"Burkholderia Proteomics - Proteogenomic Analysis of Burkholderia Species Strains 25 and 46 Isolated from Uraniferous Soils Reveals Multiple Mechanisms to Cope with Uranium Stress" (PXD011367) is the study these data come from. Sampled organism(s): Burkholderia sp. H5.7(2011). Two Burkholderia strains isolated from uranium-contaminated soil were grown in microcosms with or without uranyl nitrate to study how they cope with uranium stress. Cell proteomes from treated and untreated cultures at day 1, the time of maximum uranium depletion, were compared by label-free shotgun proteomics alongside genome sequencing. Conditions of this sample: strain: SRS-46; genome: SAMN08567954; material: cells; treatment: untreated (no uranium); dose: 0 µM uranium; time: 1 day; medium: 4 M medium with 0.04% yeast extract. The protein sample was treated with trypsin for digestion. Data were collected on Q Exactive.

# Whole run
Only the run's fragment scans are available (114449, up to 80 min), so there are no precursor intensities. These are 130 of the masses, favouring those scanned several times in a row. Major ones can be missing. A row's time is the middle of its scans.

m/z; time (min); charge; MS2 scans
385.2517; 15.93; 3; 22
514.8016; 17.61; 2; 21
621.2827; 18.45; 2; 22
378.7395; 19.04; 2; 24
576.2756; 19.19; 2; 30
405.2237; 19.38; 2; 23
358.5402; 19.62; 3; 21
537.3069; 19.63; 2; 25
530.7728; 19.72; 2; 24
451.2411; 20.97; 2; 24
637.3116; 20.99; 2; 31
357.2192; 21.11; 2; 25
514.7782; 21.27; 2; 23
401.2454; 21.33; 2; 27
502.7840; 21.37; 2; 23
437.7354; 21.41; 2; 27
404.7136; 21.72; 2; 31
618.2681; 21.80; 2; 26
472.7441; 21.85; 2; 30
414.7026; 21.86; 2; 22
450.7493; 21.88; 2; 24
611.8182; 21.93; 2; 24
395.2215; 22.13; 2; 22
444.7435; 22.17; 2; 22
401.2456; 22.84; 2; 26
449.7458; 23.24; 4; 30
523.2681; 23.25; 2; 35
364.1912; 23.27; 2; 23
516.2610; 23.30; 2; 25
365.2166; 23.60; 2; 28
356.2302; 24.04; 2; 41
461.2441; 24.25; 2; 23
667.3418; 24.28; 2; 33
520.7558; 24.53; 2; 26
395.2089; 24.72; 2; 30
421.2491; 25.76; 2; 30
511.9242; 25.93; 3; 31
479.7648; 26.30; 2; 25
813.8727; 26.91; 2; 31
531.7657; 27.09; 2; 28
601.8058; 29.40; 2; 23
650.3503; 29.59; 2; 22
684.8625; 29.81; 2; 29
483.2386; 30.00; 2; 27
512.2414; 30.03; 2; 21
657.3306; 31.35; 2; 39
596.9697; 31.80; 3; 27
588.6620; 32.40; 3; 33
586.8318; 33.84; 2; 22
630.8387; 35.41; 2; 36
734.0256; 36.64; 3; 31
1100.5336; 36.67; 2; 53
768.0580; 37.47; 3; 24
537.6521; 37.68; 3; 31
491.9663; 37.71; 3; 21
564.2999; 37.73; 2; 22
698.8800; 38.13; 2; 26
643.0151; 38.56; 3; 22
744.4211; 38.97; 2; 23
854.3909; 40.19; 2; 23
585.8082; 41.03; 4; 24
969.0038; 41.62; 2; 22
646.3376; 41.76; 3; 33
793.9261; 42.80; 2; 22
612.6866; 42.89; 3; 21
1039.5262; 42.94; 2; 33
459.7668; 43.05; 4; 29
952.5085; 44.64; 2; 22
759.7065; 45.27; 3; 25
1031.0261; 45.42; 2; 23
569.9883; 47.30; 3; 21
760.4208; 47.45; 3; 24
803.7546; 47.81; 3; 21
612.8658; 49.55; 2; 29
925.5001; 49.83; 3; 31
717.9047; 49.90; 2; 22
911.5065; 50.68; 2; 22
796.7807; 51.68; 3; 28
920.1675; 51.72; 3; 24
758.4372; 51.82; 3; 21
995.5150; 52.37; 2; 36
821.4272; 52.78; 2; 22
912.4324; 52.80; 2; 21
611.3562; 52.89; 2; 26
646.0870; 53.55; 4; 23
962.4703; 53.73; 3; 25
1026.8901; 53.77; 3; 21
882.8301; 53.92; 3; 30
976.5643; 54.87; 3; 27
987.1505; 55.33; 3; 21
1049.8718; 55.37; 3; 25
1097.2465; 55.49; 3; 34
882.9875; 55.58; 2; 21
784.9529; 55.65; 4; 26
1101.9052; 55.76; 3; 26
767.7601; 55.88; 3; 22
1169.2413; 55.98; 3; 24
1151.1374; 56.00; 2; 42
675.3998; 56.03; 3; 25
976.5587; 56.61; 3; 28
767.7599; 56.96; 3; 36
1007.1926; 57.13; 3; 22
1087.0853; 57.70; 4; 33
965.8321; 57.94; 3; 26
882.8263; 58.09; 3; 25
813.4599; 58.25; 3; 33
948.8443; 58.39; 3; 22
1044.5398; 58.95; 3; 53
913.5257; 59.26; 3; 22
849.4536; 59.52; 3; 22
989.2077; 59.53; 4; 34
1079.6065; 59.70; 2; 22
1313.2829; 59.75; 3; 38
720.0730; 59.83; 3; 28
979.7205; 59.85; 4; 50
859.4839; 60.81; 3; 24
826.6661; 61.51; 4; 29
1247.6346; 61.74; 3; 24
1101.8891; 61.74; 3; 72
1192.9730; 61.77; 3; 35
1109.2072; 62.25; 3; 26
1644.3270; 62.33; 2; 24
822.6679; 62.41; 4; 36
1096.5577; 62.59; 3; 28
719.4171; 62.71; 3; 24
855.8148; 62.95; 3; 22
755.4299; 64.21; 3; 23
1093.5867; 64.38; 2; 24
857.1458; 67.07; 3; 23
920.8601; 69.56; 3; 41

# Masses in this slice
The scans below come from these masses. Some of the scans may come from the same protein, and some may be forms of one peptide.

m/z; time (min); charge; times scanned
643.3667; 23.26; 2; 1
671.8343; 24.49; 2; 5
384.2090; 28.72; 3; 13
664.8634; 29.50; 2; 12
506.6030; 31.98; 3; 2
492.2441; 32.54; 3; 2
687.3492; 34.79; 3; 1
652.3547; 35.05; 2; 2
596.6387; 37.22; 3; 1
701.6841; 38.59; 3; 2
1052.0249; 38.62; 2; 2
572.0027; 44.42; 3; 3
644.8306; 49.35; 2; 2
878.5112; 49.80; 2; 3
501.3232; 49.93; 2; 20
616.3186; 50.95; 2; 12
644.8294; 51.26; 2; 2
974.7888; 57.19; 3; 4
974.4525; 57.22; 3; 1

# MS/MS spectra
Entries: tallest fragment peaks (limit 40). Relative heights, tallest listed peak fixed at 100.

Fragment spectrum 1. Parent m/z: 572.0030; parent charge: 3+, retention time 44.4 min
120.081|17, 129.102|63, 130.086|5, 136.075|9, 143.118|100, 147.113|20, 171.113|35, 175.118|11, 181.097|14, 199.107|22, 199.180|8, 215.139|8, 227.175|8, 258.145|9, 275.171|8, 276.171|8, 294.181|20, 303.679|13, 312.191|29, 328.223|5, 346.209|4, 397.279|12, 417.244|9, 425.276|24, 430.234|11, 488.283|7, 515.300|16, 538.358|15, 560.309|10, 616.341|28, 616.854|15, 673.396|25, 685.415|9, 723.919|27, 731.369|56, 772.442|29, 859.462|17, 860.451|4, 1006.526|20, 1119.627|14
Proposed peptide: GIPTLILFKN[Deamidated]GAAAAQK
Chance of being right: 99%
From: Thioredoxin (BGV66_23190, A0A106WB74, Burkholderia ubonensis)
Ions assigned:
120.081|17 [imm F], 129.102|63 [y(1)-18], 130.086|5 [y(1)-17], 136.075|9 [?], 143.118|100 [a(2)], 147.113|20 [y(1)], 171.113|35 [b(2)], 175.118|11 [?], 181.097|14 [int. PT-18], 199.107|22 [int. PT], 199.180|8 [int. LI-28], 215.139|8 [int. TL], 227.175|8 [int. LI], 258.145|9 [y(2)-17], 275.171|8 [y(2)], 276.171|8 [int. FK], 294.181|20 [int. IPT-18], 303.679|13 [?], 312.191|29 [int. IPT], 328.223|5 [int. TLI], 346.209|4 [y(3)], 397.279|12 [?], 417.244|9 [y(4)], 425.276|24 [int. IPTL], 430.234|11 [y(9)(2+)], 488.283|7 [y(5)], 515.300|16 [y(15)(3+)], 538.358|15 [int. PTLIL], 560.309|10 [y(11)(2+)], 616.341|28 [y(7)], 616.854|15 [y(12)(2+)], 673.396|25 [y(13)(2+)], 685.415|9 [?], 723.919|27 [y(14)(2+)], 731.369|56 [y(8)], 772.442|29 [y(15)(2+)], 859.462|17 [y(9)], 860.451|4 [?], 1006.526|20 [y(10)], 1119.627|14 [y(11)]

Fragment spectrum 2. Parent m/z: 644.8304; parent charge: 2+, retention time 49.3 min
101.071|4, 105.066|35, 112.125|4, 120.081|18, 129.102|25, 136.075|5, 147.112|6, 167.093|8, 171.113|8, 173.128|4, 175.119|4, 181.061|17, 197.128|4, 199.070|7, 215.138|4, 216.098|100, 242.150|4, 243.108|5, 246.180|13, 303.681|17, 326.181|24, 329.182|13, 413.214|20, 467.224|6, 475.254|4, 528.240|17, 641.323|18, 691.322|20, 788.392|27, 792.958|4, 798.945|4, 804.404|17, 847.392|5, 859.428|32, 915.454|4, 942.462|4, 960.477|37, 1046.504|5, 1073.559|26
Proposed peptide: SQLTAFLDSH[Carbamidomethyl]L
Chance of being right: 75%
From: Thioredoxin (BGV66_23190, A0A106WB74, Burkholderia ubonensis), if the peptide is right
Ions assigned:
101.071|4 [imm Q], 105.066|35 [?], 112.125|4 [?], 120.081|18 [imm F], 129.102|25 [?], 136.075|5 [?], 147.112|6 [?], 167.093|8 [?], 171.113|8 [?], 173.128|4 [?], 175.119|4 [?], 181.061|17 [?], 197.128|4 [int. LT-18], 199.070|7 [b(2)-17], 215.138|4 [int. LT], 216.098|100 [b(2)], 242.150|4 [int. QL], 243.108|5 [?], 246.180|13 [?], 303.681|17 [?], 326.181|24 [y(2)], 329.182|13 [b(3)], 413.214|20 [y(3)], 467.224|6 [?], 475.254|4 [?], 528.240|17 [y(4)], 641.323|18 [y(5)], 691.322|20 [?], 788.392|27 [y(6)], 792.958|4 [?], 798.945|4 [?], 804.404|17 [?], 847.392|5 [?], 859.428|32 [y(7)], 915.454|4 [?], 942.462|4 [y(8)-18], 960.477|37 [y(8)], 1046.504|5 [?], 1073.559|26 [y(9)]

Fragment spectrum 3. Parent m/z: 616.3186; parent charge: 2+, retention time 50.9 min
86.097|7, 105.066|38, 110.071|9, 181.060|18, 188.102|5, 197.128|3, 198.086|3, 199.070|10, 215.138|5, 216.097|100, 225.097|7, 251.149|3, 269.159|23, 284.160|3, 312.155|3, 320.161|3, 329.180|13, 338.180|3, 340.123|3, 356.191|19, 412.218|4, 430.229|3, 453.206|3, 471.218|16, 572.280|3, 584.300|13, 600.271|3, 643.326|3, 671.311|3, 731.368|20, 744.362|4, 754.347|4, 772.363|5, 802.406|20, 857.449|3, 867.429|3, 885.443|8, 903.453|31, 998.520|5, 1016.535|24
Proposed peptide: SQLTAFLDSHL
Chance of being right: 99%
From: Thioredoxin (BGV66_23190, A0A106WB74, Burkholderia ubonensis)
Ions assigned:
86.097|7 [imm L/I], 105.066|38 [?], 110.071|9 [imm H], 181.060|18 [?], 188.102|5 [a(2)], 197.128|3 [int. LT-18], 198.086|3 [b(2)-18], 199.070|10 [b(2)-17], 215.138|5 [int. LT], 216.097|100 [b(2)], 225.097|7 [int. SH], 251.149|3 [y(2)-18], 269.159|23 [y(2)], 284.160|3 [?], 312.155|3 [b(3)-17], 320.161|3 [int. TAF], 329.180|13 [b(3)], 338.180|3 [y(3)-18], 340.123|3 [int. DSH], 356.191|19 [y(3)], 412.218|4 [b(4)-18], 430.229|3 [b(4)], 453.206|3 [y(4)-18], 471.218|16 [y(4)], 572.280|3 [?], 584.300|13 [y(5)], 600.271|3 [?], 643.326|3 [?], 671.311|3 [?], 731.368|20 [y(6)], 744.362|4 [?], 754.347|4 [?], 772.363|5 [?], 802.406|20 [y(7)], 857.449|3 [?], 867.429|3 [?], 885.443|8 [y(8)-18], 903.453|31 [y(8)], 998.520|5 [y(9)-18], 1016.535|24 [y(9)]

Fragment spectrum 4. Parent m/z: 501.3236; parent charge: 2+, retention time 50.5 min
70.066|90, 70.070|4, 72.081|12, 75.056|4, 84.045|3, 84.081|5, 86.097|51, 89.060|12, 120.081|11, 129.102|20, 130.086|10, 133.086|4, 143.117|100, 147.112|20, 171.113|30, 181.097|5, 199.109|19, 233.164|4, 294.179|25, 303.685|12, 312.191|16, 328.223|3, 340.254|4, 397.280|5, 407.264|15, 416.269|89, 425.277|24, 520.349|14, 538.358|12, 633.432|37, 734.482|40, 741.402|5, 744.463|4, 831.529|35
Relative to scan 1, this peptide measures about 712.35 Da lighter. The peaks in common include that scan's b(2) and y(1). Moved by the same mass, divided by the ion's charge: that scan's y(10) to 294.179 (y(2) here), y(11) to 407.264 (y(3) here), y(15)(2+) to 416.269 (y(7)(2+) here).
Proposed peptide: GIPTLILFK
Chance of being right: 99%
From: Thioredoxin (BGV66_23190, A0A106WB74, Burkholderia ubonensis)
Ions assigned:
70.066|90 [imm P], 70.070|4 [?], 72.081|12 [?], 75.056|4 [?], 84.045|3 [?], 84.081|5 [imm K-17], 86.097|51 [imm L/I], 89.060|12 [?], 120.081|11 [imm F], 129.102|20 [y(1)-18], 130.086|10 [y(1)-17], 133.086|4 [?], 143.117|100 [a(2)], 147.112|20 [y(1)], 171.113|30 [b(2)], 181.097|5 [int. PT-18], 199.109|19 [int. PT], 233.164|4 [?], 294.179|25 [y(2)], 303.685|12 [?], 312.191|16 [int. IPT], 328.223|3 [int. TLI], 340.254|4 [?], 397.280|5 [?], 407.264|15 [y(3)], 416.269|89 [y(7)(2+)], 425.277|24 [int. IPTL], 520.349|14 [y(4)], 538.358|12 [int. PTLIL], 633.432|37 [y(5)], 734.482|40 [y(6)], 741.402|5 [?], 744.463|4 [?], 831.529|35 [y(7)]

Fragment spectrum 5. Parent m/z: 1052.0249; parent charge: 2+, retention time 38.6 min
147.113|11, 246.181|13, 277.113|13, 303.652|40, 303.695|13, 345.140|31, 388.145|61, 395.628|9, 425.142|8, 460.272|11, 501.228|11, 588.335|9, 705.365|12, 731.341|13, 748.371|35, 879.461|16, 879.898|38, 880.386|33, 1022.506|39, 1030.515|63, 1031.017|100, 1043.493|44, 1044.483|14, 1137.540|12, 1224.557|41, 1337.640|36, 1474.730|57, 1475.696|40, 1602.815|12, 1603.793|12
Proposed peptide: [Carbamyl]-SEQIKHISDASFEQDVVK
Chance of being right: 65%
From: Thioredoxin (BGV66_23190, A0A106WB74, Burkholderia ubonensis), if the peptide is right
Ions assigned:
147.113|11 [y(1)], 246.181|13 [y(2)], 277.113|13 [?], 303.652|40 [?], 303.695|13 [?], 345.140|31 [?], 388.145|61 [b(3)], 395.628|9 [?], 425.142|8 [?], 460.272|11 [y(4)], 501.228|11 [b(4)], 588.335|9 [y(5)], 705.365|12 [?], 731.341|13 [?], 748.371|35 [b(6)-18], 879.461|16 [b(7)], 879.898|38 [b(15)(2+)], 880.386|33 [?], 1022.506|39 [y(9)], 1030.515|63 [?], 1031.017|100 [?], 1043.493|44 [parent-17(2+)], 1044.483|14 [?], 1137.540|12 [y(10)], 1224.557|41 [y(11)], 1337.640|36 [y(12)], 1474.730|57 [y(13)], 1475.696|40 [?], 1602.815|12 [y(14)], 1603.793|12 [?]

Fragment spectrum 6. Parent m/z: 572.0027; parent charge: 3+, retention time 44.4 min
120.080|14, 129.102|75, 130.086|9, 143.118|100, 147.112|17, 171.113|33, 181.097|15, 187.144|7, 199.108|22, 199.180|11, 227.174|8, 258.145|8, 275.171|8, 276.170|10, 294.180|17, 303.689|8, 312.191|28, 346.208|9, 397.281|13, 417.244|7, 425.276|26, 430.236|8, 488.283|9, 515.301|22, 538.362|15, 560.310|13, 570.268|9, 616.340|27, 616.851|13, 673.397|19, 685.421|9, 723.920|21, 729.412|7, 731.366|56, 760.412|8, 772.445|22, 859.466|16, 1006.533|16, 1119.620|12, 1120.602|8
The same precursor as scan 1 and at about the same time. Recurring here: that scan's y(10), y(11), y(11)(2+), y(12)(2+), y(13)(2+), y(14)(2+), y(15)(2+) and y(15)(3+).
Proposed peptide: GIPTLILFKN[Deamidated]GAAAAQK
Chance of being right: 99%
From: Thioredoxin (BGV66_23190, A0A106WB74, Burkholderia ubonensis)
Ions assigned:
120.080|14 [imm F], 129.102|75 [y(1)-18], 130.086|9 [y(1)-17], 143.118|100 [a(2)], 147.112|17 [y(1)], 171.113|33 [b(2)], 181.097|15 [int. PT-18], 187.144|7 [?], 199.108|22 [int. PT], 199.180|11 [int. LI-28], 227.174|8 [int. LI], 258.145|8 [y(2)-17], 275.171|8 [y(2)], 276.170|10 [int. FK], 294.180|17 [int. IPT-18], 303.689|8 [?], 312.191|28 [int. IPT], 346.208|9 [y(3)], 397.281|13 [?], 417.244|7 [y(4)], 425.276|26 [int. IPTL], 430.236|8 [y(9)(2+)], 488.283|9 [y(5)], 515.301|22 [y(15)(3+)], 538.362|15 [int. PTLIL], 560.310|13 [y(11)(2+)], 570.268|9 [?], 616.340|27 [y(7)], 616.851|13 [y(12)(2+)], 673.397|19 [y(13)(2+)], 685.421|9 [?], 723.920|21 [y(14)(2+)], 729.412|7 [?], 731.366|56 [y(8)], 760.412|8 [?], 772.445|22 [y(15)(2+)], 859.466|16 [y(9)], 1006.533|16 [y(10)], 1119.620|12 [y(11)], 1120.602|8 [?]

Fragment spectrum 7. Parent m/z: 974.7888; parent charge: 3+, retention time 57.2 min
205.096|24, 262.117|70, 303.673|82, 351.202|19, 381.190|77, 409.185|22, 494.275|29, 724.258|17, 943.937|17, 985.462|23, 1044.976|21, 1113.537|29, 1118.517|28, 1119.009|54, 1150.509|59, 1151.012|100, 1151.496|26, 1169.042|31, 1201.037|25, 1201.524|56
Proposed peptide: GFGFITPDEGGEDLFAHFSAITM[Oxidation]N[Deamidated]GFK
Chance of being right: 85%
From: Cold shock-like protein CspA (C5615_06095, A0A081V1Z9, Burkholderia cepacia)
Ions assigned:
205.096|24 [b(2)], 262.117|70 [b(3)], 303.673|82 [?], 351.202|19 [y(3)], 381.190|77 [a(4)], 409.185|22 [b(4)], 494.275|29 [?], 724.258|17 [?], 943.937|17 [?], 985.462|23 [y(9)], 1044.976|21 [?], 1113.537|29 [?], 1118.517|28 [y(21)-64(2+)], 1119.009|54 [y(21)-64(2+) 13C], 1150.509|59 [y(21)(2+)], 1151.012|100 [y(21)(2+) 13C], 1151.496|26 [?], 1169.042|31 [?], 1201.037|25 [y(22)(2+)], 1201.524|56 [?]

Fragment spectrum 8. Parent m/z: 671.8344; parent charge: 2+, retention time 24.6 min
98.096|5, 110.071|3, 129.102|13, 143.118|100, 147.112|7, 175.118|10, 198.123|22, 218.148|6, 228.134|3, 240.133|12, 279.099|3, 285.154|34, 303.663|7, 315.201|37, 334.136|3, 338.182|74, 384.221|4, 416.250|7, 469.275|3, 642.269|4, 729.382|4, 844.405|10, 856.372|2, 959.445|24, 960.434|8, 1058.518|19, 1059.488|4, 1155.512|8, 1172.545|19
Proposed peptide: [Carbamidomethyl]-INVDDNQATPAK
Chance of being right: 85%
From: Thioredoxin (BGV66_23190, A0A106WB74, Burkholderia ubonensis)
Ions assigned:
98.096|5 [?], 110.071|3 [?], 129.102|13 [y(1)-18], 143.118|100 [a(1)], 147.112|7 [y(1)], 175.118|10 [?], 198.123|22 [?], 218.148|6 [y(2)], 228.134|3 [?], 240.133|12 [?], 279.099|3 [?], 285.154|34 [b(2)], 303.663|7 [?], 315.201|37 [y(3)], 334.136|3 [?], 338.182|74 [?], 384.221|4 [b(3)], 416.250|7 [y(4)], 469.275|3 [y(5)-18], 642.269|4 [?], 729.382|4 [y(7)], 844.405|10 [y(8)], 856.372|2 [b(7)], 959.445|24 [y(9)], 960.434|8 [?], 1058.518|19 [y(10)], 1059.488|4 [?], 1155.512|8 [y(11)-17], 1172.545|19 [y(11)]

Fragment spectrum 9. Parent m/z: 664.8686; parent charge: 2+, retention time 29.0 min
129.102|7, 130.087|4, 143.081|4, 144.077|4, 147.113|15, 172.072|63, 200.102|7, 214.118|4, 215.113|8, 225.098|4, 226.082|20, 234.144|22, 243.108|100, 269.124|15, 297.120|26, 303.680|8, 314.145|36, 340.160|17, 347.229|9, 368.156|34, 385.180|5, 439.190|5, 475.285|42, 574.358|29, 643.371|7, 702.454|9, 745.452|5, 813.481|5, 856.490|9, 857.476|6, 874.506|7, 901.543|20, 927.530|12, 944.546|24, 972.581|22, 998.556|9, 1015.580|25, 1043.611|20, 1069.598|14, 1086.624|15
Proposed peptide: NGAAAAQK[Carbamyl]VGALSK
Chance of being right: 90%
From: Thioredoxin (BGV66_23190, A0A106WB74, Burkholderia ubonensis)
Ions assigned:
129.102|7 [y(1)-18], 130.087|4 [y(1)-17], 143.081|4 [int. AA], 144.077|4 [a(2)], 147.113|15 [y(1)], 172.072|63 [b(2)], 200.102|7 [int. AQ], 214.118|4 [int. AAA], 215.113|8 [a(3)], 225.098|4 [b(3)-18], 226.082|20 [b(3)-17], 234.144|22 [y(2)], 243.108|100 [b(3)], 269.124|15 [?], 297.120|26 [b(4)-17], 303.680|8 [?], 314.145|36 [b(4)], 340.160|17 [?], 347.229|9 [y(3)], 368.156|34 [b(5)-17], 385.180|5 [b(5)], 439.190|5 [b(6)-17], 475.285|42 [y(5)], 574.358|29 [y(6)], 643.371|7 [?], 702.454|9 [?], 745.452|5 [y(7)], 813.481|5 [?], 856.490|9 [y(8)-17], 857.476|6 [?], 874.506|7 [?], 901.543|20 [?], 927.530|12 [y(9)-17], 944.546|24 [y(9)], 972.581|22 [?], 998.556|9 [y(10)-17], 1015.580|25 [y(10)], 1043.611|20 [?], 1069.598|14 [y(11)-17], 1086.624|15 [y(11)]

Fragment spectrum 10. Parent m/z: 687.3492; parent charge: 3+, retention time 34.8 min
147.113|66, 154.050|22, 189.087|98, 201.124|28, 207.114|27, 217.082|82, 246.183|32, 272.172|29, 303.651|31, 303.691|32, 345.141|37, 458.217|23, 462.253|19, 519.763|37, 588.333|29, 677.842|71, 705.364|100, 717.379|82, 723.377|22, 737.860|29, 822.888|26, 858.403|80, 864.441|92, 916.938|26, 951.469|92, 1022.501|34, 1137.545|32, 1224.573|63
Proposed peptide: SEQIKHISDASFEQDVVK
Chance of being right: 99%
From: Thioredoxin (BGV66_23190, A0A106WB74, Burkholderia ubonensis)
Ions assigned:
147.113|66 [y(1)], 154.050|22 [?], 189.087|98 [a(2)], 201.124|28 [int. IS], 207.114|27 [?], 217.082|82 [b(2)], 246.183|32 [y(2)], 272.172|29 [?], 303.651|31 [?], 303.691|32 [?], 345.141|37 [b(3)], 458.217|23 [b(4)], 462.253|19 [b(8)(2+)], 519.763|37 [b(9)(2+)], 588.333|29 [y(5)], 677.842|71 [?], 705.364|100 [b(6)-18], 717.379|82 [y(6)], 723.377|22 [b(6)], 737.860|29 [y(13)(2+)], 822.888|26 [?], 858.403|80 [b(15)(2+)], 864.441|92 [y(7)], 916.938|26 [?], 951.469|92 [y(8)], 1022.501|34 [y(9)], 1137.545|32 [y(10)], 1224.573|63 [y(11)]

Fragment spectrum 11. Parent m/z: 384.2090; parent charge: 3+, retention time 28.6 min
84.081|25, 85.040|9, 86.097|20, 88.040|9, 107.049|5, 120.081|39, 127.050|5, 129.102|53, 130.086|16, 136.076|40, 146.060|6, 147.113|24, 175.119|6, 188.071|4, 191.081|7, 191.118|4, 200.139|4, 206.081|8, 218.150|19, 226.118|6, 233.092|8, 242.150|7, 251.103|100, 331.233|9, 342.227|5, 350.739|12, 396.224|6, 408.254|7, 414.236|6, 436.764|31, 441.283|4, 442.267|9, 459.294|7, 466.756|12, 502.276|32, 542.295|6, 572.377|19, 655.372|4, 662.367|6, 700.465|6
Proposed peptide: DYGDKLQIAK
Chance of being right: 99%
From: Thioredoxin (BGV66_23190, A0A106WB74, Burkholderia ubonensis)
Ions assigned:
84.081|25 [imm K-17], 85.040|9 [?], 86.097|20 [imm L/I], 88.040|9 [a(1)], 107.049|5 [?], 120.081|39 [?], 127.050|5 [?], 129.102|53 [y(1)-18], 130.086|16 [y(1)-17], 136.076|40 [imm Y], 146.060|6 [?], 147.113|24 [y(1)], 175.119|6 [?], 188.071|4 [?], 191.081|7 [?], 191.118|4 [?], 200.139|4 [y(2)-18], 206.081|8 [?], 218.150|19 [y(2)], 226.118|6 [?], 233.092|8 [?], 242.150|7 [int. LQ], 251.103|100 [a(2)], 331.233|9 [y(3)], 342.227|5 [y(6)-17(2+)], 350.739|12 [y(6)(2+)], 396.224|6 [?], 408.254|7 [y(7)(2+)], 414.236|6 [int. GDKL], 436.764|31 [y(8)(2+)], 441.283|4 [y(4)-18], 442.267|9 [y(4)-17], 459.294|7 [y(4)], 466.756|12 [?], 502.276|32 [?], 542.295|6 [?], 572.377|19 [y(5)], 655.372|4 [?], 662.367|6 [?], 700.465|6 [y(6)]

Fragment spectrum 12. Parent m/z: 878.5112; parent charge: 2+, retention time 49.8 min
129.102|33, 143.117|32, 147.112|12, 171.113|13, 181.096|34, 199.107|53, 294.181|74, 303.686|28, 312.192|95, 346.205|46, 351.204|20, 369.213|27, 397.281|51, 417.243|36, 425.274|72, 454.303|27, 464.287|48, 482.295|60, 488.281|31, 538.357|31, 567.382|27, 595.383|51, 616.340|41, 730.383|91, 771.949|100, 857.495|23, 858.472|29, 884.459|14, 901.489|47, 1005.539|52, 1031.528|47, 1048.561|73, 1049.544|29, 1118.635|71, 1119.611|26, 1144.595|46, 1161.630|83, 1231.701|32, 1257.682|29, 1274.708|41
Compared with scan 1, this peptide measures about 42.02 Da heavier. Shared peaks include that scan's b(2), y(1), y(3), y(4), y(5) and y(7). Moved by the same mass: that scan's y(9) to 901.489, y(10) to 1048.561, y(11) to 1161.630.
Proposed peptide: GIPTLILFK[Carbamyl]NGAAAAQK
Chance of being right: 90%
From: Thioredoxin (BGV66_23190, A0A106WB74, Burkholderia ubonensis)
Ions assigned:
129.102|33 [y(1)-18], 143.117|32 [a(2)], 147.112|12 [y(1)], 171.113|13 [b(2)], 181.096|34 [int. PT-18], 199.107|53 [int. PT], 294.181|74 [int. IPT-18], 303.686|28 [?], 312.192|95 [int. IPT], 346.205|46 [y(3)], 351.204|20 [b(4)-18], 369.213|27 [b(4)], 397.281|51 [?], 417.243|36 [y(4)], 425.274|72 [int. IPTL], 454.303|27 [a(5)], 464.287|48 [b(5)-18], 482.295|60 [b(5)], 488.281|31 [y(5)], 538.357|31 [int. PTLIL], 567.382|27 [a(6)], 595.383|51 [b(6)], 616.340|41 [y(7)], 730.383|91 [y(8)], 771.949|100 [?], 857.495|23 [?], 858.472|29 [?], 884.459|14 [y(9)-17], 901.489|47 [y(9)], 1005.539|52 [?], 1031.528|47 [y(10)-17], 1048.561|73 [y(10)], 1049.544|29 [?], 1118.635|71 [?], 1119.611|26 [?], 1144.595|46 [y(11)-17], 1161.630|83 [y(11)], 1231.701|32 [?], 1257.682|29 [y(12)-17], 1274.708|41 [y(12)]

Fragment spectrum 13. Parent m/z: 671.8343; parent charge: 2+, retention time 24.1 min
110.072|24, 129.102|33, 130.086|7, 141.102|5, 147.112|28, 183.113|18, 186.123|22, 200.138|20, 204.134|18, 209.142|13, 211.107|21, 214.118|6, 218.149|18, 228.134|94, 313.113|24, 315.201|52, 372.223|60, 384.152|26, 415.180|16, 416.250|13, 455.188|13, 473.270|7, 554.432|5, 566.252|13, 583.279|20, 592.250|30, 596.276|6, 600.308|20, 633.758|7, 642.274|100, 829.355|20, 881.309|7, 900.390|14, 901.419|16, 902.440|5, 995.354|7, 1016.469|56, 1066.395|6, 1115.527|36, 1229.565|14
Same precursor as scan 8 and at about the same time. A modification may sit on another residue here, which would move the fragments between the two sites. Recurring here: scan 8's y(1), y(2), y(3) and y(4).
Proposed peptide: INVDD[Carbamidomethyl]NQATPAK
Chance of being right: 65%
Runners-up: INVD[Carbamidomethyl]DNQATPAK 5%
Positional isomers that this scan does not fully resolve.
From: Thioredoxin (BGV66_23190, A0A106WB74, Burkholderia ubonensis), if the peptide is right
Ions assigned for the leading candidate:
110.072|24 [?], 129.102|33 [y(1)-18], 130.086|7 [y(1)-17], 141.102|5 [?], 147.112|28 [y(1)], 183.113|18 [?], 186.123|22 [int. NV-28], 200.138|20 [a(2)], 204.134|18 [?], 209.142|13 [?], 211.107|21 [b(2)-17], 214.118|6 [int. NV], 218.149|18 [y(2)], 228.134|94 [b(2)], 313.113|24 [?], 315.201|52 [y(3)], 372.223|60 [?], 384.152|26 [?], 415.180|16 [?], 416.250|13 [y(4)], 455.188|13 [?], 473.270|7 [?], 554.432|5 [?], 566.252|13 [?], 583.279|20 [?], 592.250|30 [?], 596.276|6 [b(5)-18], 600.308|20 [?], 633.758|7 [?], 642.274|100 [?], 829.355|20 [?], 881.309|7 [?], 900.390|14 [?], 901.419|16 [y(8)], 902.440|5 [?], 995.354|7 [?], 1016.469|56 [y(9)], 1066.395|6 [?], 1115.527|36 [y(10)], 1229.565|14 [y(11)]

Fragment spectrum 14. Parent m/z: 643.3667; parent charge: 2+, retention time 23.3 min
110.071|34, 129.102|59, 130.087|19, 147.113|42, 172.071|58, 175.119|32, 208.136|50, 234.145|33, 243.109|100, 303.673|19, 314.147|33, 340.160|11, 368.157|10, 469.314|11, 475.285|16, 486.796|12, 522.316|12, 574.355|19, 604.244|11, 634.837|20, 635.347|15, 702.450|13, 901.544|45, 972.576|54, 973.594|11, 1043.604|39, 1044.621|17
Relative to scan 9, the neutral mass is about 43.00 Da lighter. Recurring here: that scan's b(2), b(3), b(4), y(1), y(2), y(5) and y(6). Moved by the same mass: that scan's y(7) to 702.450, y(9) to 901.544, y(10) to 972.576, y(11) to 1043.604.
Proposed peptide: NGAAAAQKVGALSK
Chance of being right: 99%
From: Thioredoxin (BGV66_23190, A0A106WB74, Burkholderia ubonensis)
Ions assigned:
110.071|34 [?], 129.102|59 [y(1)-18], 130.087|19 [y(1)-17], 147.113|42 [y(1)], 172.071|58 [b(2)], 175.119|32 [?], 208.136|50 [?], 234.145|33 [y(2)], 243.109|100 [b(3)], 303.673|19 [?], 314.147|33 [b(4)], 340.160|11 [?], 368.157|10 [b(5)-17], 469.314|11 [?], 475.285|16 [y(5)], 486.796|12 [y(10)(2+)], 522.316|12 [y(11)(2+)], 574.355|19 [y(6)], 604.244|11 [?], 634.837|20 [?], 635.347|15 [?], 702.450|13 [y(7)], 901.544|45 [y(9)], 972.576|54 [y(10)], 973.594|11 [?], 1043.604|39 [y(11)], 1044.621|17 [?]

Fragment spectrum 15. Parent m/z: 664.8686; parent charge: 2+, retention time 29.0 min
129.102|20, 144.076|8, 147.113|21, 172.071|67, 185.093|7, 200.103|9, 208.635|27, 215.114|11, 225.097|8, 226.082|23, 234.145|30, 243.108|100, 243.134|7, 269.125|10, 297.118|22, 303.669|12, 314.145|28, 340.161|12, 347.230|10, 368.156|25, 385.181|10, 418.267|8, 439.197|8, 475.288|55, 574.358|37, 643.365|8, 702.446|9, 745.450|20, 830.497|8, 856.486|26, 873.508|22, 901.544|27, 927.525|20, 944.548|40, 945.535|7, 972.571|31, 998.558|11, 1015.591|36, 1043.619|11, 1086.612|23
The same precursor as scan 9 and at about the same time. Recurring here: scan 9's y(2), y(3), y(5), y(6), y(7), y(9), y(10) and y(11).
Proposed peptide: NGAAAAQK[Carbamyl]VGALSK
Chance of being right: 90%
From: Thioredoxin (BGV66_23190, A0A106WB74, Burkholderia ubonensis)
Ions assigned:
129.102|20 [y(1)-18], 144.076|8 [a(2)], 147.113|21 [y(1)], 172.071|67 [b(2)], 185.093|7 [?], 200.103|9 [int. AQ], 208.635|27 [?], 215.114|11 [a(3)], 225.097|8 [b(3)-18], 226.082|23 [b(3)-17], 234.145|30 [y(2)], 243.108|100 [b(3)], 243.134|7 [?], 269.125|10 [?], 297.118|22 [b(4)-17], 303.669|12 [?], 314.145|28 [b(4)], 340.161|12 [?], 347.230|10 [y(3)], 368.156|25 [b(5)-17], 385.181|10 [b(5)], 418.267|8 [y(4)], 439.197|8 [b(6)-17], 475.288|55 [y(5)], 574.358|37 [y(6)], 643.365|8 [?], 702.446|9 [?], 745.450|20 [y(7)], 830.497|8 [?], 856.486|26 [y(8)-17], 873.508|22 [y(8)], 901.544|27 [?], 927.525|20 [y(9)-17], 944.548|40 [y(9)], 945.535|7 [?], 972.571|31 [?], 998.558|11 [y(10)-17], 1015.591|36 [y(10)], 1043.619|11 [?], 1086.612|23 [y(11)]

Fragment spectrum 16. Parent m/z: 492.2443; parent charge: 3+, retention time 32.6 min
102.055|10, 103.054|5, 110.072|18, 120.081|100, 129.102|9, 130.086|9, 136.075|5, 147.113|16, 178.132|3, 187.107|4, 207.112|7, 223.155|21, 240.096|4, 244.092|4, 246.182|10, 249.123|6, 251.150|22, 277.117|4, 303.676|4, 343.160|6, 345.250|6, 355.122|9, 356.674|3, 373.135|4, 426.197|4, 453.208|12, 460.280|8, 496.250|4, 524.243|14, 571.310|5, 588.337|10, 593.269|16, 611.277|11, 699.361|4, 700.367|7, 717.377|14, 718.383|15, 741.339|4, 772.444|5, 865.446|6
Relative to scan 10, this peptide measures about 585.31 Da lighter. Recurring here: that scan's y(1), y(2), y(5) and y(6).
Proposed peptide: HISDASFEQDVVK
Chance of being right: 99%
From: Thioredoxin (BGV66_23190, A0A106WB74, Burkholderia ubonensis)
Ions assigned:
102.055|10 [imm E], 103.054|5 [?], 110.072|18 [imm H], 120.081|100 [imm F], 129.102|9 [y(1)-18], 130.086|9 [y(1)-17], 136.075|5 [?], 147.113|16 [y(1)], 178.132|3 [?], 187.107|4 [?], 207.112|7 [?], 223.155|21 [a(2)], 240.096|4 [?], 244.092|4 [int. QD], 246.182|10 [y(2)], 249.123|6 [int. FE-28], 251.150|22 [b(2)], 277.117|4 [int. FE], 303.676|4 [?], 343.160|6 [int. QDV], 345.250|6 [y(3)], 355.122|9 [int. EQD-18], 356.674|3 [?], 373.135|4 [int. EQD], 426.197|4 [?], 453.208|12 [b(4)], 460.280|8 [y(4)], 496.250|4 [a(5)], 524.243|14 [b(5)], 571.310|5 [y(5)-17], 588.337|10 [y(5)], 593.269|16 [b(6)-18], 611.277|11 [b(6)], 699.361|4 [y(6)-18], 700.367|7 [?], 717.377|14 [y(6)], 718.383|15 [?], 741.339|4 [?], 772.444|5 [?], 865.446|6 [?]

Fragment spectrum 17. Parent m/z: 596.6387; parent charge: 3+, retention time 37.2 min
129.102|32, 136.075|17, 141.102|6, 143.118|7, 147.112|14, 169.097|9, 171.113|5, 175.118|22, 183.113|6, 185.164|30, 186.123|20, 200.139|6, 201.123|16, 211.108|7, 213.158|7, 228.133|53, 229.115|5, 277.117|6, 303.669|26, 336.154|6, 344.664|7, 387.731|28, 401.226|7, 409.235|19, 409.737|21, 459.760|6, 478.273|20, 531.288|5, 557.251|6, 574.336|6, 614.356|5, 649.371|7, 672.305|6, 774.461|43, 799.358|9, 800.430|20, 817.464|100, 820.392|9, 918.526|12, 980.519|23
Proposed peptide: INVDDNQATPAK[Carbamyl]FGVR
Chance of being right: 90%
From: Thioredoxin (BGV66_23190, A0A106WB74, Burkholderia ubonensis)
Ions assigned:
129.102|32 [?], 136.075|17 [?], 141.102|6 [int. PA-28], 143.118|7 [?], 147.112|14 [?], 169.097|9 [int. PA], 171.113|5 [?], 175.118|22 [y(1)], 183.113|6 [?], 185.164|30 [?], 186.123|20 [?], 200.139|6 [a(2)], 201.123|16 [?], 211.108|7 [b(2)-17], 213.158|7 [?], 228.133|53 [b(2)], 229.115|5 [?], 277.117|6 [?], 303.669|26 [?], 336.154|6 [?], 344.664|7 [?], 387.731|28 [?], 401.226|7 [?], 409.235|19 [y(7)(2+)], 409.737|21 [?], 459.760|6 [y(8)(2+)], 478.273|20 [y(4)], 531.288|5 [?], 557.251|6 [b(5)], 574.336|6 [?], 614.356|5 [?], 649.371|7 [y(5)], 672.305|6 [?], 774.461|43 [?], 799.358|9 [b(7)], 800.430|20 [y(7)-17], 817.464|100 [y(7)], 820.392|9 [?], 918.526|12 [y(8)], 980.519|23 [?]

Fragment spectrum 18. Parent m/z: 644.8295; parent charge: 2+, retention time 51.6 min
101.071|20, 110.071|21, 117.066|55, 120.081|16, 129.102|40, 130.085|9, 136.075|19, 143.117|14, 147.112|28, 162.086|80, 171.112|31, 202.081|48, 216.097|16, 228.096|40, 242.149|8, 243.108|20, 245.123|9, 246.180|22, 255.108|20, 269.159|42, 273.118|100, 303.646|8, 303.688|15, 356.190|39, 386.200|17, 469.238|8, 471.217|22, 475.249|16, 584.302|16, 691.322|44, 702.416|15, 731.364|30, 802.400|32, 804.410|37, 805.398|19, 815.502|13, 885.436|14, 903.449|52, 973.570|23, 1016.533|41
Against scan 3, the neutral mass is about 57.02 Da heavier. The peaks in common include that scan's y(2), y(3), y(4), y(5), y(6), y(7), y(8) and y(9). Shifted by that mass: scan 3's b(2) to 273.118, b(3) to 386.200.
Proposed peptide: [Carbamidomethyl]-SQLTAFLDSHL
Chance of being right: 70%
From: Thioredoxin (BGV66_23190, A0A106WB74, Burkholderia ubonensis), if the peptide is right
Ions assigned:
101.071|20 [imm Q], 110.071|21 [imm H], 117.066|55 [a(1)], 120.081|16 [imm F], 129.102|40 [?], 130.085|9 [?], 136.075|19 [?], 143.117|14 [?], 147.112|28 [?], 162.086|80 [?], 171.112|31 [?], 202.081|48 [?], 216.097|16 [?], 228.096|40 [?], 242.149|8 [int. QL], 243.108|20 [?], 245.123|9 [a(2)], 246.180|22 [?], 255.108|20 [b(2)-18], 269.159|42 [y(2)], 273.118|100 [b(2)], 303.646|8 [?], 303.688|15 [?], 356.190|39 [y(3)], 386.200|17 [b(3)], 469.238|8 [b(4)-18], 471.217|22 [y(4)], 475.249|16 [?], 584.302|16 [y(5)], 691.322|44 [?], 702.416|15 [?], 731.364|30 [y(6)], 802.400|32 [y(7)], 804.410|37 [?], 805.398|19 [?], 815.502|13 [?], 885.436|14 [y(8)-18], 903.449|52 [y(8)], 973.570|23 [?], 1016.533|41 [y(9)]

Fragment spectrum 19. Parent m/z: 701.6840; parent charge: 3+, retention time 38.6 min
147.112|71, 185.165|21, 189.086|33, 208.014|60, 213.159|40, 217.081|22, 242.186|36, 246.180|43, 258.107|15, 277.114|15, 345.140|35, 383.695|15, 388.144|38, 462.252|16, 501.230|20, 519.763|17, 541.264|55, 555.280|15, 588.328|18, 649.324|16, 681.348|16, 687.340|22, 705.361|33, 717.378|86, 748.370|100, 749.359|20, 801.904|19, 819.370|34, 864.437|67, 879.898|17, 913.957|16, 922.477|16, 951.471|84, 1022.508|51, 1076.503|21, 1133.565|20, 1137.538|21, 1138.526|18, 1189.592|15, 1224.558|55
Against scan 10, the neutral mass is about 43.00 Da heavier. Shared peaks include scan 10's y(2), y(5), y(6), y(7), y(8), y(9), y(10) and y(11). Moved by the same mass, divided by the ion's charge: that scan's b(3) to 388.144, b(4) to 501.230, b(9)(2+) to 541.264, b(15)(2+) to 879.898.
Proposed peptide: [Carbamyl]-SEQIKHISDASFEQDVVK
Chance of being right: 75%
From: Thioredoxin (BGV66_23190, A0A106WB74, Burkholderia ubonensis), if the peptide is right
Ions assigned:
147.112|71 [y(1)], 185.165|21 [?], 189.086|33 [?], 208.014|60 [?], 213.159|40 [?], 217.081|22 [?], 242.186|36 [int. IK], 246.180|43 [y(2)], 258.107|15 [int. EQ], 277.114|15 [?], 345.140|35 [?], 383.695|15 [b(6)(2+)], 388.144|38 [b(3)], 462.252|16 [?], 501.230|20 [b(4)], 519.763|17 [?], 541.264|55 [b(9)(2+)], 555.280|15 [?], 588.328|18 [y(5)], 649.324|16 [?], 681.348|16 [?], 687.340|22 [?], 705.361|33 [?], 717.378|86 [y(6)], 748.370|100 [b(6)-18], 749.359|20 [b(6)-17], 801.904|19 [y(14)(2+)], 819.370|34 [?], 864.437|67 [y(7)], 879.898|17 [b(15)(2+)], 913.957|16 [y(16)-17(2+)], 922.477|16 [y(16)(2+)], 951.471|84 [y(8)], 1022.508|51 [y(9)], 1076.503|21 [?], 1133.565|20 [?], 1137.538|21 [y(10)], 1138.526|18 [?], 1189.592|15 [?], 1224.558|55 [y(11)]

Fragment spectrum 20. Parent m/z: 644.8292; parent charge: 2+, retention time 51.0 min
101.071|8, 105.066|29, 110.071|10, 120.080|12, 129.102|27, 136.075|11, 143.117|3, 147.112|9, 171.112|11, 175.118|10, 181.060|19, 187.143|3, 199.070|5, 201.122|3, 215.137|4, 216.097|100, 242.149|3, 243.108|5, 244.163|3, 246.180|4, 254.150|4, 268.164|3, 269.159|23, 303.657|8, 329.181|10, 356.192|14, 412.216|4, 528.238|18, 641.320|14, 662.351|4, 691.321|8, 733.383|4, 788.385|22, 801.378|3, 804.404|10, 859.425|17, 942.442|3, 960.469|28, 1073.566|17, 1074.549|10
Relative to scan 3, this peptide measures about 57.02 Da heavier. Recurring here: scan 3's b(2), b(3), y(2) and y(3). Shifted by that mass: that scan's y(4) to 528.238, y(5) to 641.320, y(6) to 788.385, y(7) to 859.425, y(8) to 960.469.
Proposed peptide: SQLTAFLD[Carbamidomethyl]SHL
Chance of being right: 90%
From: Thioredoxin (BGV66_23190, A0A106WB74, Burkholderia ubonensis)
Ions assigned:
101.071|8 [imm Q], 105.066|29 [?], 110.071|10 [imm H], 120.080|12 [imm F], 129.102|27 [?], 136.075|11 [?], 143.117|3 [?], 147.112|9 [?], 171.112|11 [?], 175.118|10 [?], 181.060|19 [?], 187.143|3 [int. LT-28], 199.070|5 [b(2)-17], 201.122|3 [?], 215.137|4 [int. LT], 216.097|100 [b(2)], 242.149|3 [int. QL], 243.108|5 [?], 244.163|3 [?], 246.180|4 [?], 254.150|4 [?], 268.164|3 [?], 269.159|23 [y(2)], 303.657|8 [?], 329.181|10 [b(3)], 356.192|14 [y(3)], 412.216|4 [b(4)-18], 528.238|18 [y(4)], 641.320|14 [y(5)], 662.351|4 [?], 691.321|8 [?], 733.383|4 [?], 788.385|22 [y(6)], 801.378|3 [?], 804.404|10 [?], 859.425|17 [y(7)], 942.442|3 [?], 960.469|28 [y(8)], 1073.566|17 [y(9)], 1074.549|10 [?]

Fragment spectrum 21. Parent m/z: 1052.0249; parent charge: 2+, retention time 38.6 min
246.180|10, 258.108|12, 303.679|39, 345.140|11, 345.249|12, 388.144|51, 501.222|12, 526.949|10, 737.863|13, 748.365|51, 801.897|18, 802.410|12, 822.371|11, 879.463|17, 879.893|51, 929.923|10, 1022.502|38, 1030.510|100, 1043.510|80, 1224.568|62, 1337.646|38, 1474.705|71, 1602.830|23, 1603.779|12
Compared with scan 10, this peptide measures about 43.01 Da heavier. Shared peaks include scan 10's y(2), y(9), y(11) and y(13)(2+). Shifted by that mass, divided by the ion's charge: that scan's b(3) to 388.144, b(4) to 501.222, b(15)(2+) to 879.893.
Proposed peptide: [Carbamyl]-SEQIKHISDASFEQDVVK
Chance of being right: 75%
From: Thioredoxin (BGV66_23190, A0A106WB74, Burkholderia ubonensis), if the peptide is right
Ions assigned:
246.180|10 [y(2)], 258.108|12 [int. EQ], 303.679|39 [?], 345.140|11 [?], 345.249|12 [y(3)], 388.144|51 [b(3)], 501.222|12 [b(4)], 526.949|10 [?], 737.863|13 [y(13)(2+)], 748.365|51 [b(6)-18], 801.897|18 [y(14)(2+)], 802.410|12 [?], 822.371|11 [b(14)(2+)], 879.463|17 [b(7)], 879.893|51 [b(15)(2+)], 929.923|10 [?], 1022.502|38 [y(9)], 1030.510|100 [?], 1043.510|80 [parent-17(2+)], 1224.568|62 [y(11)], 1337.646|38 [y(12)], 1474.705|71 [y(13)], 1602.830|23 [y(14)], 1603.779|12 [?]

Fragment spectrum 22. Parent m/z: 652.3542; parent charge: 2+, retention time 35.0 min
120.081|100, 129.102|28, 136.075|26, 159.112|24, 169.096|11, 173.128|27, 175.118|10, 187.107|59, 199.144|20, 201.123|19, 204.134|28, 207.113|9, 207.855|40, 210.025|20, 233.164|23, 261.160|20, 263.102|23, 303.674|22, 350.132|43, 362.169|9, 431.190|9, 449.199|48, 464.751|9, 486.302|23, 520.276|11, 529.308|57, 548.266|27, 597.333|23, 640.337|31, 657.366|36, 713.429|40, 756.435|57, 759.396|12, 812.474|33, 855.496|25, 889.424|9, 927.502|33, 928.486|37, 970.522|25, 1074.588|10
Proposed peptide: VSFDVVQGPK[Carbamyl]GK
Chance of being right: 90%
From: Cold shock-like protein CspA (C5615_06095, A0A081V1Z9, Burkholderia cepacia)
Ions assigned:
120.081|100 [imm F], 129.102|28 [y(1)-18], 136.075|26 [?], 159.112|24 [a(2)], 169.096|11 [b(2)-18], 173.128|27 [?], 175.118|10 [?], 187.107|59 [b(2)], 199.144|20 [int. VV], 201.123|19 [?], 204.134|28 [y(2)], 207.113|9 [?], 207.855|40 [?], 210.025|20 [?], 233.164|23 [?], 261.160|20 [?], 263.102|23 [int. FD], 303.674|22 [?], 350.132|43 [int. SFD], 362.169|9 [int. FDV], 431.190|9 [b(4)-18], 449.199|48 [b(4)], 464.751|9 [?], 486.302|23 [?], 520.276|11 [a(5)], 529.308|57 [y(5)], 548.266|27 [b(5)], 597.333|23 [?], 640.337|31 [y(6)-17], 657.366|36 [y(6)], 713.429|40 [?], 756.435|57 [y(7)], 759.396|12 [?], 812.474|33 [?], 855.496|25 [y(8)], 889.424|9 [?], 927.502|33 [?], 928.486|37 [?], 970.522|25 [y(9)], 1074.588|10 [?]

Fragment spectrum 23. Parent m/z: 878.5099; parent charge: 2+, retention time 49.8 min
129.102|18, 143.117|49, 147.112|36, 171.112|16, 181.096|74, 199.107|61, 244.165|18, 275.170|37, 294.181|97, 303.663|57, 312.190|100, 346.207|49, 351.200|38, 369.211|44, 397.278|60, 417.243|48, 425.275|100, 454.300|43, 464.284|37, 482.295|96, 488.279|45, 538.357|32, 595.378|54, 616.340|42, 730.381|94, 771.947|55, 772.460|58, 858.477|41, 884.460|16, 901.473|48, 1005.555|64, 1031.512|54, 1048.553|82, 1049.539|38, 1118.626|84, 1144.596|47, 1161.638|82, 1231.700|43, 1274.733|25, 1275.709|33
The same precursor as scan 12 and at about the same time. The peaks in common include scan 12's y(3), y(4), y(5), y(7), y(8), y(9), y(10) and y(11).
Proposed peptide: GIPTLILFK[Carbamyl]NGAAAAQK
Chance of being right: 90%
From: Thioredoxin (BGV66_23190, A0A106WB74, Burkholderia ubonensis)
Ions assigned:
129.102|18 [y(1)-18], 143.117|49 [a(2)], 147.112|36 [y(1)], 171.112|16 [b(2)], 181.096|74 [int. PT-18], 199.107|61 [int. PT], 244.165|18 [?], 275.170|37 [y(2)], 294.181|97 [int. IPT-18], 303.663|57 [?], 312.190|100 [int. IPT], 346.207|49 [y(3)], 351.200|38 [b(4)-18], 369.211|44 [b(4)], 397.278|60 [?], 417.243|48 [y(4)], 425.275|100 [int. IPTL], 454.300|43 [a(5)], 464.284|37 [b(5)-18], 482.295|96 [b(5)], 488.279|45 [y(5)], 538.357|32 [int. PTLIL], 595.378|54 [b(6)], 616.340|42 [y(7)], 730.381|94 [y(8)], 771.947|55 [?], 772.460|58 [?], 858.477|41 [?], 884.460|16 [y(9)-17], 901.473|48 [y(9)], 1005.555|64 [?], 1031.512|54 [y(10)-17], 1048.553|82 [y(10)], 1049.539|38 [?], 1118.626|84 [?], 1144.596|47 [y(11)-17], 1161.638|82 [y(11)], 1231.700|43 [?], 1274.733|25 [?], 1275.709|33 [?]

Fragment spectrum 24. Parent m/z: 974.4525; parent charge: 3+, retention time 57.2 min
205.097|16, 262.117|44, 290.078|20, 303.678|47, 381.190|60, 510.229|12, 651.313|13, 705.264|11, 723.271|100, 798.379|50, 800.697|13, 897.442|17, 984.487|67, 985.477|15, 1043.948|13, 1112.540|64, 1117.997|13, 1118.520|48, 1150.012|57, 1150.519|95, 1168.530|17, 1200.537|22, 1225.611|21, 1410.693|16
Against scan 7, this peptide measures about 1.01 Da lighter. Shared peaks include scan 7's b(2) and b(3). Shifted by that mass, divided by the ion's charge: that scan's y(21)(2+) to 1150.012, y(22)(2+) to 1200.537.
Proposed peptide: GFGFITPDEGGEDLFAHFSAITM[Oxidation]NGFK
Chance of being right: 60%
From: Cold shock-like protein CspA (C5615_06095, A0A081V1Z9, Burkholderia cepacia), if the peptide is right
Ions assigned:
205.097|16 [b(2)], 262.117|44 [b(3)], 290.078|20 [?], 303.678|47 [?], 381.190|60 [?], 510.229|12 [?], 651.313|13 [?], 705.264|11 [?], 723.271|100 [?], 798.379|50 [?], 800.697|13 [?], 897.442|17 [y(8)], 984.487|67 [y(9)], 985.477|15 [?], 1043.948|13 [?], 1112.540|64 [?], 1117.997|13 [?], 1118.520|48 [?], 1150.012|57 [y(21)(2+)], 1150.519|95 [y(21)(2+) 13C], 1168.530|17 [?], 1200.537|22 [y(22)(2+)], 1225.611|21 [?], 1410.693|16 [?]

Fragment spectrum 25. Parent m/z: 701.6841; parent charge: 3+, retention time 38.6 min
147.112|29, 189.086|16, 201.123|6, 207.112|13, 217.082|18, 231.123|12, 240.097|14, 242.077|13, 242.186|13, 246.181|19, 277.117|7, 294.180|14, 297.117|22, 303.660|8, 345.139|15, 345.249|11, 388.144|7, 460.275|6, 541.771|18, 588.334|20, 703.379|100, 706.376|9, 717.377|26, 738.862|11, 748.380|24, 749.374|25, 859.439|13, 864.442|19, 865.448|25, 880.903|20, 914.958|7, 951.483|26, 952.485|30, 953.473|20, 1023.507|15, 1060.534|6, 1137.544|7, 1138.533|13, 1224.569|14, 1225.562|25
Against scan 10, the neutral mass is about 43.00 Da heavier. The peaks in common include that scan's y(1), y(2), y(5), y(6), y(7), y(8), y(10) and y(11).
Proposed peptide: SEQIK[Carbamyl]HISDASFEQDVVK
Chance of being right: 70%
Runners-up: [Carbamyl]-SEQIKHISDASFEQDVVK 15%
Positional isomers that this scan does not fully resolve.
From: Thioredoxin (BGV66_23190, A0A106WB74, Burkholderia ubonensis)
Ions assigned for the leading candidate:
147.112|29 [y(1)], 189.086|16 [a(2)], 201.123|6 [?], 207.112|13 [?], 217.082|18 [b(2)], 231.123|12 [?], 240.097|14 [?], 242.077|13 [?], 242.186|13 [?], 246.181|19 [y(2)], 277.117|7 [?], 294.180|14 [?], 297.117|22 [?], 303.660|8 [?], 345.139|15 [b(3)], 345.249|11 [y(3)], 388.144|7 [?], 460.275|6 [y(4)], 541.771|18 [?], 588.334|20 [y(5)], 703.379|100 [?], 706.376|9 [?], 717.377|26 [y(6)], 738.862|11 [?], 748.380|24 [b(6)-18], 749.374|25 [?], 859.439|13 [?], 864.442|19 [y(7)], 865.448|25 [?], 880.903|20 [?], 914.958|7 [?], 951.483|26 [y(8)], 952.485|30 [y(8) 13C], 953.473|20 [?], 1023.507|15 [?], 1060.534|6 [?], 1137.544|7 [y(10)], 1138.533|13 [?], 1224.569|14 [y(11)], 1225.562|25 [?]

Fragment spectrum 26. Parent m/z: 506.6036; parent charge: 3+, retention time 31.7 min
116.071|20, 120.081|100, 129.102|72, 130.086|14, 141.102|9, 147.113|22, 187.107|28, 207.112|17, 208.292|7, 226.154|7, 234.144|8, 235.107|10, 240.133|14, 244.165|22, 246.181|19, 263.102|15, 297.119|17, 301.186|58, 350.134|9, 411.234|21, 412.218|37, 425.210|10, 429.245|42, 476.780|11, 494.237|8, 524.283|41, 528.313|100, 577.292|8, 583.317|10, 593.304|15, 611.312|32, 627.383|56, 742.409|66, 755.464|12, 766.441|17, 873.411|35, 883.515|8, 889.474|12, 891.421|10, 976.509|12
Proposed peptide: EGQKVSFDVVQGPK
Chance of being right: 99%
From: Cold shock-like protein CspA (C5615_06095, A0A081V1Z9, Burkholderia cepacia)
Ions assigned:
116.071|20 [?], 120.081|100 [imm F], 129.102|72 [y(1)-18], 130.086|14 [y(1)-17], 141.102|9 [?], 147.113|22 [y(1)], 187.107|28 [int. VS], 207.112|17 [int. SF-28], 208.292|7 [?], 226.154|7 [y(2)-18], 234.144|8 [?], 235.107|10 [int. SF], 240.133|14 [?], 244.165|22 [y(2)], 246.181|19 [?], 263.102|15 [int. FD], 297.119|17 [b(3)-18], 301.186|58 [y(3)], 350.134|9 [int. SFD], 411.234|21 [y(4)-18], 412.218|37 [y(4)-17], 425.210|10 [b(4)-18], 429.245|42 [y(4)], 476.780|11 [?], 494.237|8 [?], 524.283|41 [b(5)-18], 528.313|100 [y(5)], 577.292|8 [?], 583.317|10 [?], 593.304|15 [?], 611.312|32 [b(6)-18], 627.383|56 [y(6)], 742.409|66 [y(7)], 755.464|12 [?], 766.441|17 [?], 873.411|35 [b(8)-18], 883.515|8 [?], 889.474|12 [y(8)], 891.421|10 [b(8)], 976.509|12 [y(9)]

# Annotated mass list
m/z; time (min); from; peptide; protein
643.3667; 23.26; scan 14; NGAAAAQKVGALSK; Thioredoxin (A0A106WB74)
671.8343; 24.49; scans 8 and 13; [Carbamidomethyl]-INVDDNQATPAK; Thioredoxin (A0A106WB74)
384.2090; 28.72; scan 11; DYGDKLQIAK; Thioredoxin (A0A106WB74)
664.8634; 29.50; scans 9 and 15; NGAAAAQK[Carbamyl]VGALSK; Thioredoxin (A0A106WB74)
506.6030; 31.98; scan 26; EGQKVSFDVVQGPK; Cold shock-like protein CspA (A0A081V1Z9)
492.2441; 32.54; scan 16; HISDASFEQDVVK; Thioredoxin (A0A106WB74)
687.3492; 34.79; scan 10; SEQIKHISDASFEQDVVK; Thioredoxin (A0A106WB74)
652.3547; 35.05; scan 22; VSFDVVQGPK[Carbamyl]GK; Cold shock-like protein CspA (A0A081V1Z9)
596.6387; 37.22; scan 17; INVDDNQATPAK[Carbamyl]FGVR; Thioredoxin (A0A106WB74)
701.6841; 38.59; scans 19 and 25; [Carbamyl]-SEQIKHISDASFEQDVVK (uncertain); Thioredoxin (A0A106WB74), if the peptide is right
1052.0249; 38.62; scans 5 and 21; [Carbamyl]-SEQIKHISDASFEQDVVK (uncertain); Thioredoxin (A0A106WB74), if the peptide is right
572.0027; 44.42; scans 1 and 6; GIPTLILFKN[Deamidated]GAAAAQK; Thioredoxin (A0A106WB74)
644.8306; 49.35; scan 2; SQLTAFLDSH[Carbamidomethyl]L (uncertain); Thioredoxin (A0A106WB74), if the peptide is right
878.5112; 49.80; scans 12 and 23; GIPTLILFK[Carbamyl]NGAAAAQK; Thioredoxin (A0A106WB74)
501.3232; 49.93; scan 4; GIPTLILFK; Thioredoxin (A0A106WB74)
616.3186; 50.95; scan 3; SQLTAFLDSHL; Thioredoxin (A0A106WB74)
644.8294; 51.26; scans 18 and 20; SQLTAFLD[Carbamidomethyl]SHL; Thioredoxin (A0A106WB74)
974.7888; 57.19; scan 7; GFGFITPDEGGEDLFAHFSAITM[Oxidation]N[Deamidated]GFK; Cold shock-like protein CspA (A0A081V1Z9)
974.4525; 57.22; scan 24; GFGFITPDEGGEDLFAHFSAITM[Oxidation]NGFK (uncertain); Cold shock-like protein CspA (A0A081V1Z9), if the peptide is right

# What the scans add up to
- Scans 1, 3, 4, 6, 8, 9, 10, 11, 12, 14, 15, 16, 17, 20, 23 and 25: 9 peptides of Thioredoxin (BGV66_23190, A0A106WB74, Burkholderia ubonensis). These scans cover residues 2-19 and 49-108 of its 108 residues. Scans 2, 5, 13, 18, 19 and 21 may belong here too.
- Scans 7, 22 and 26: 3 peptides of Cold shock-like protein CspA (C5615_06095, A0A081V1Z9, Burkholderia cepacia). These scans cover residues 14-40 and 44-59 of its 67 residues. Scan 24 may belong here too.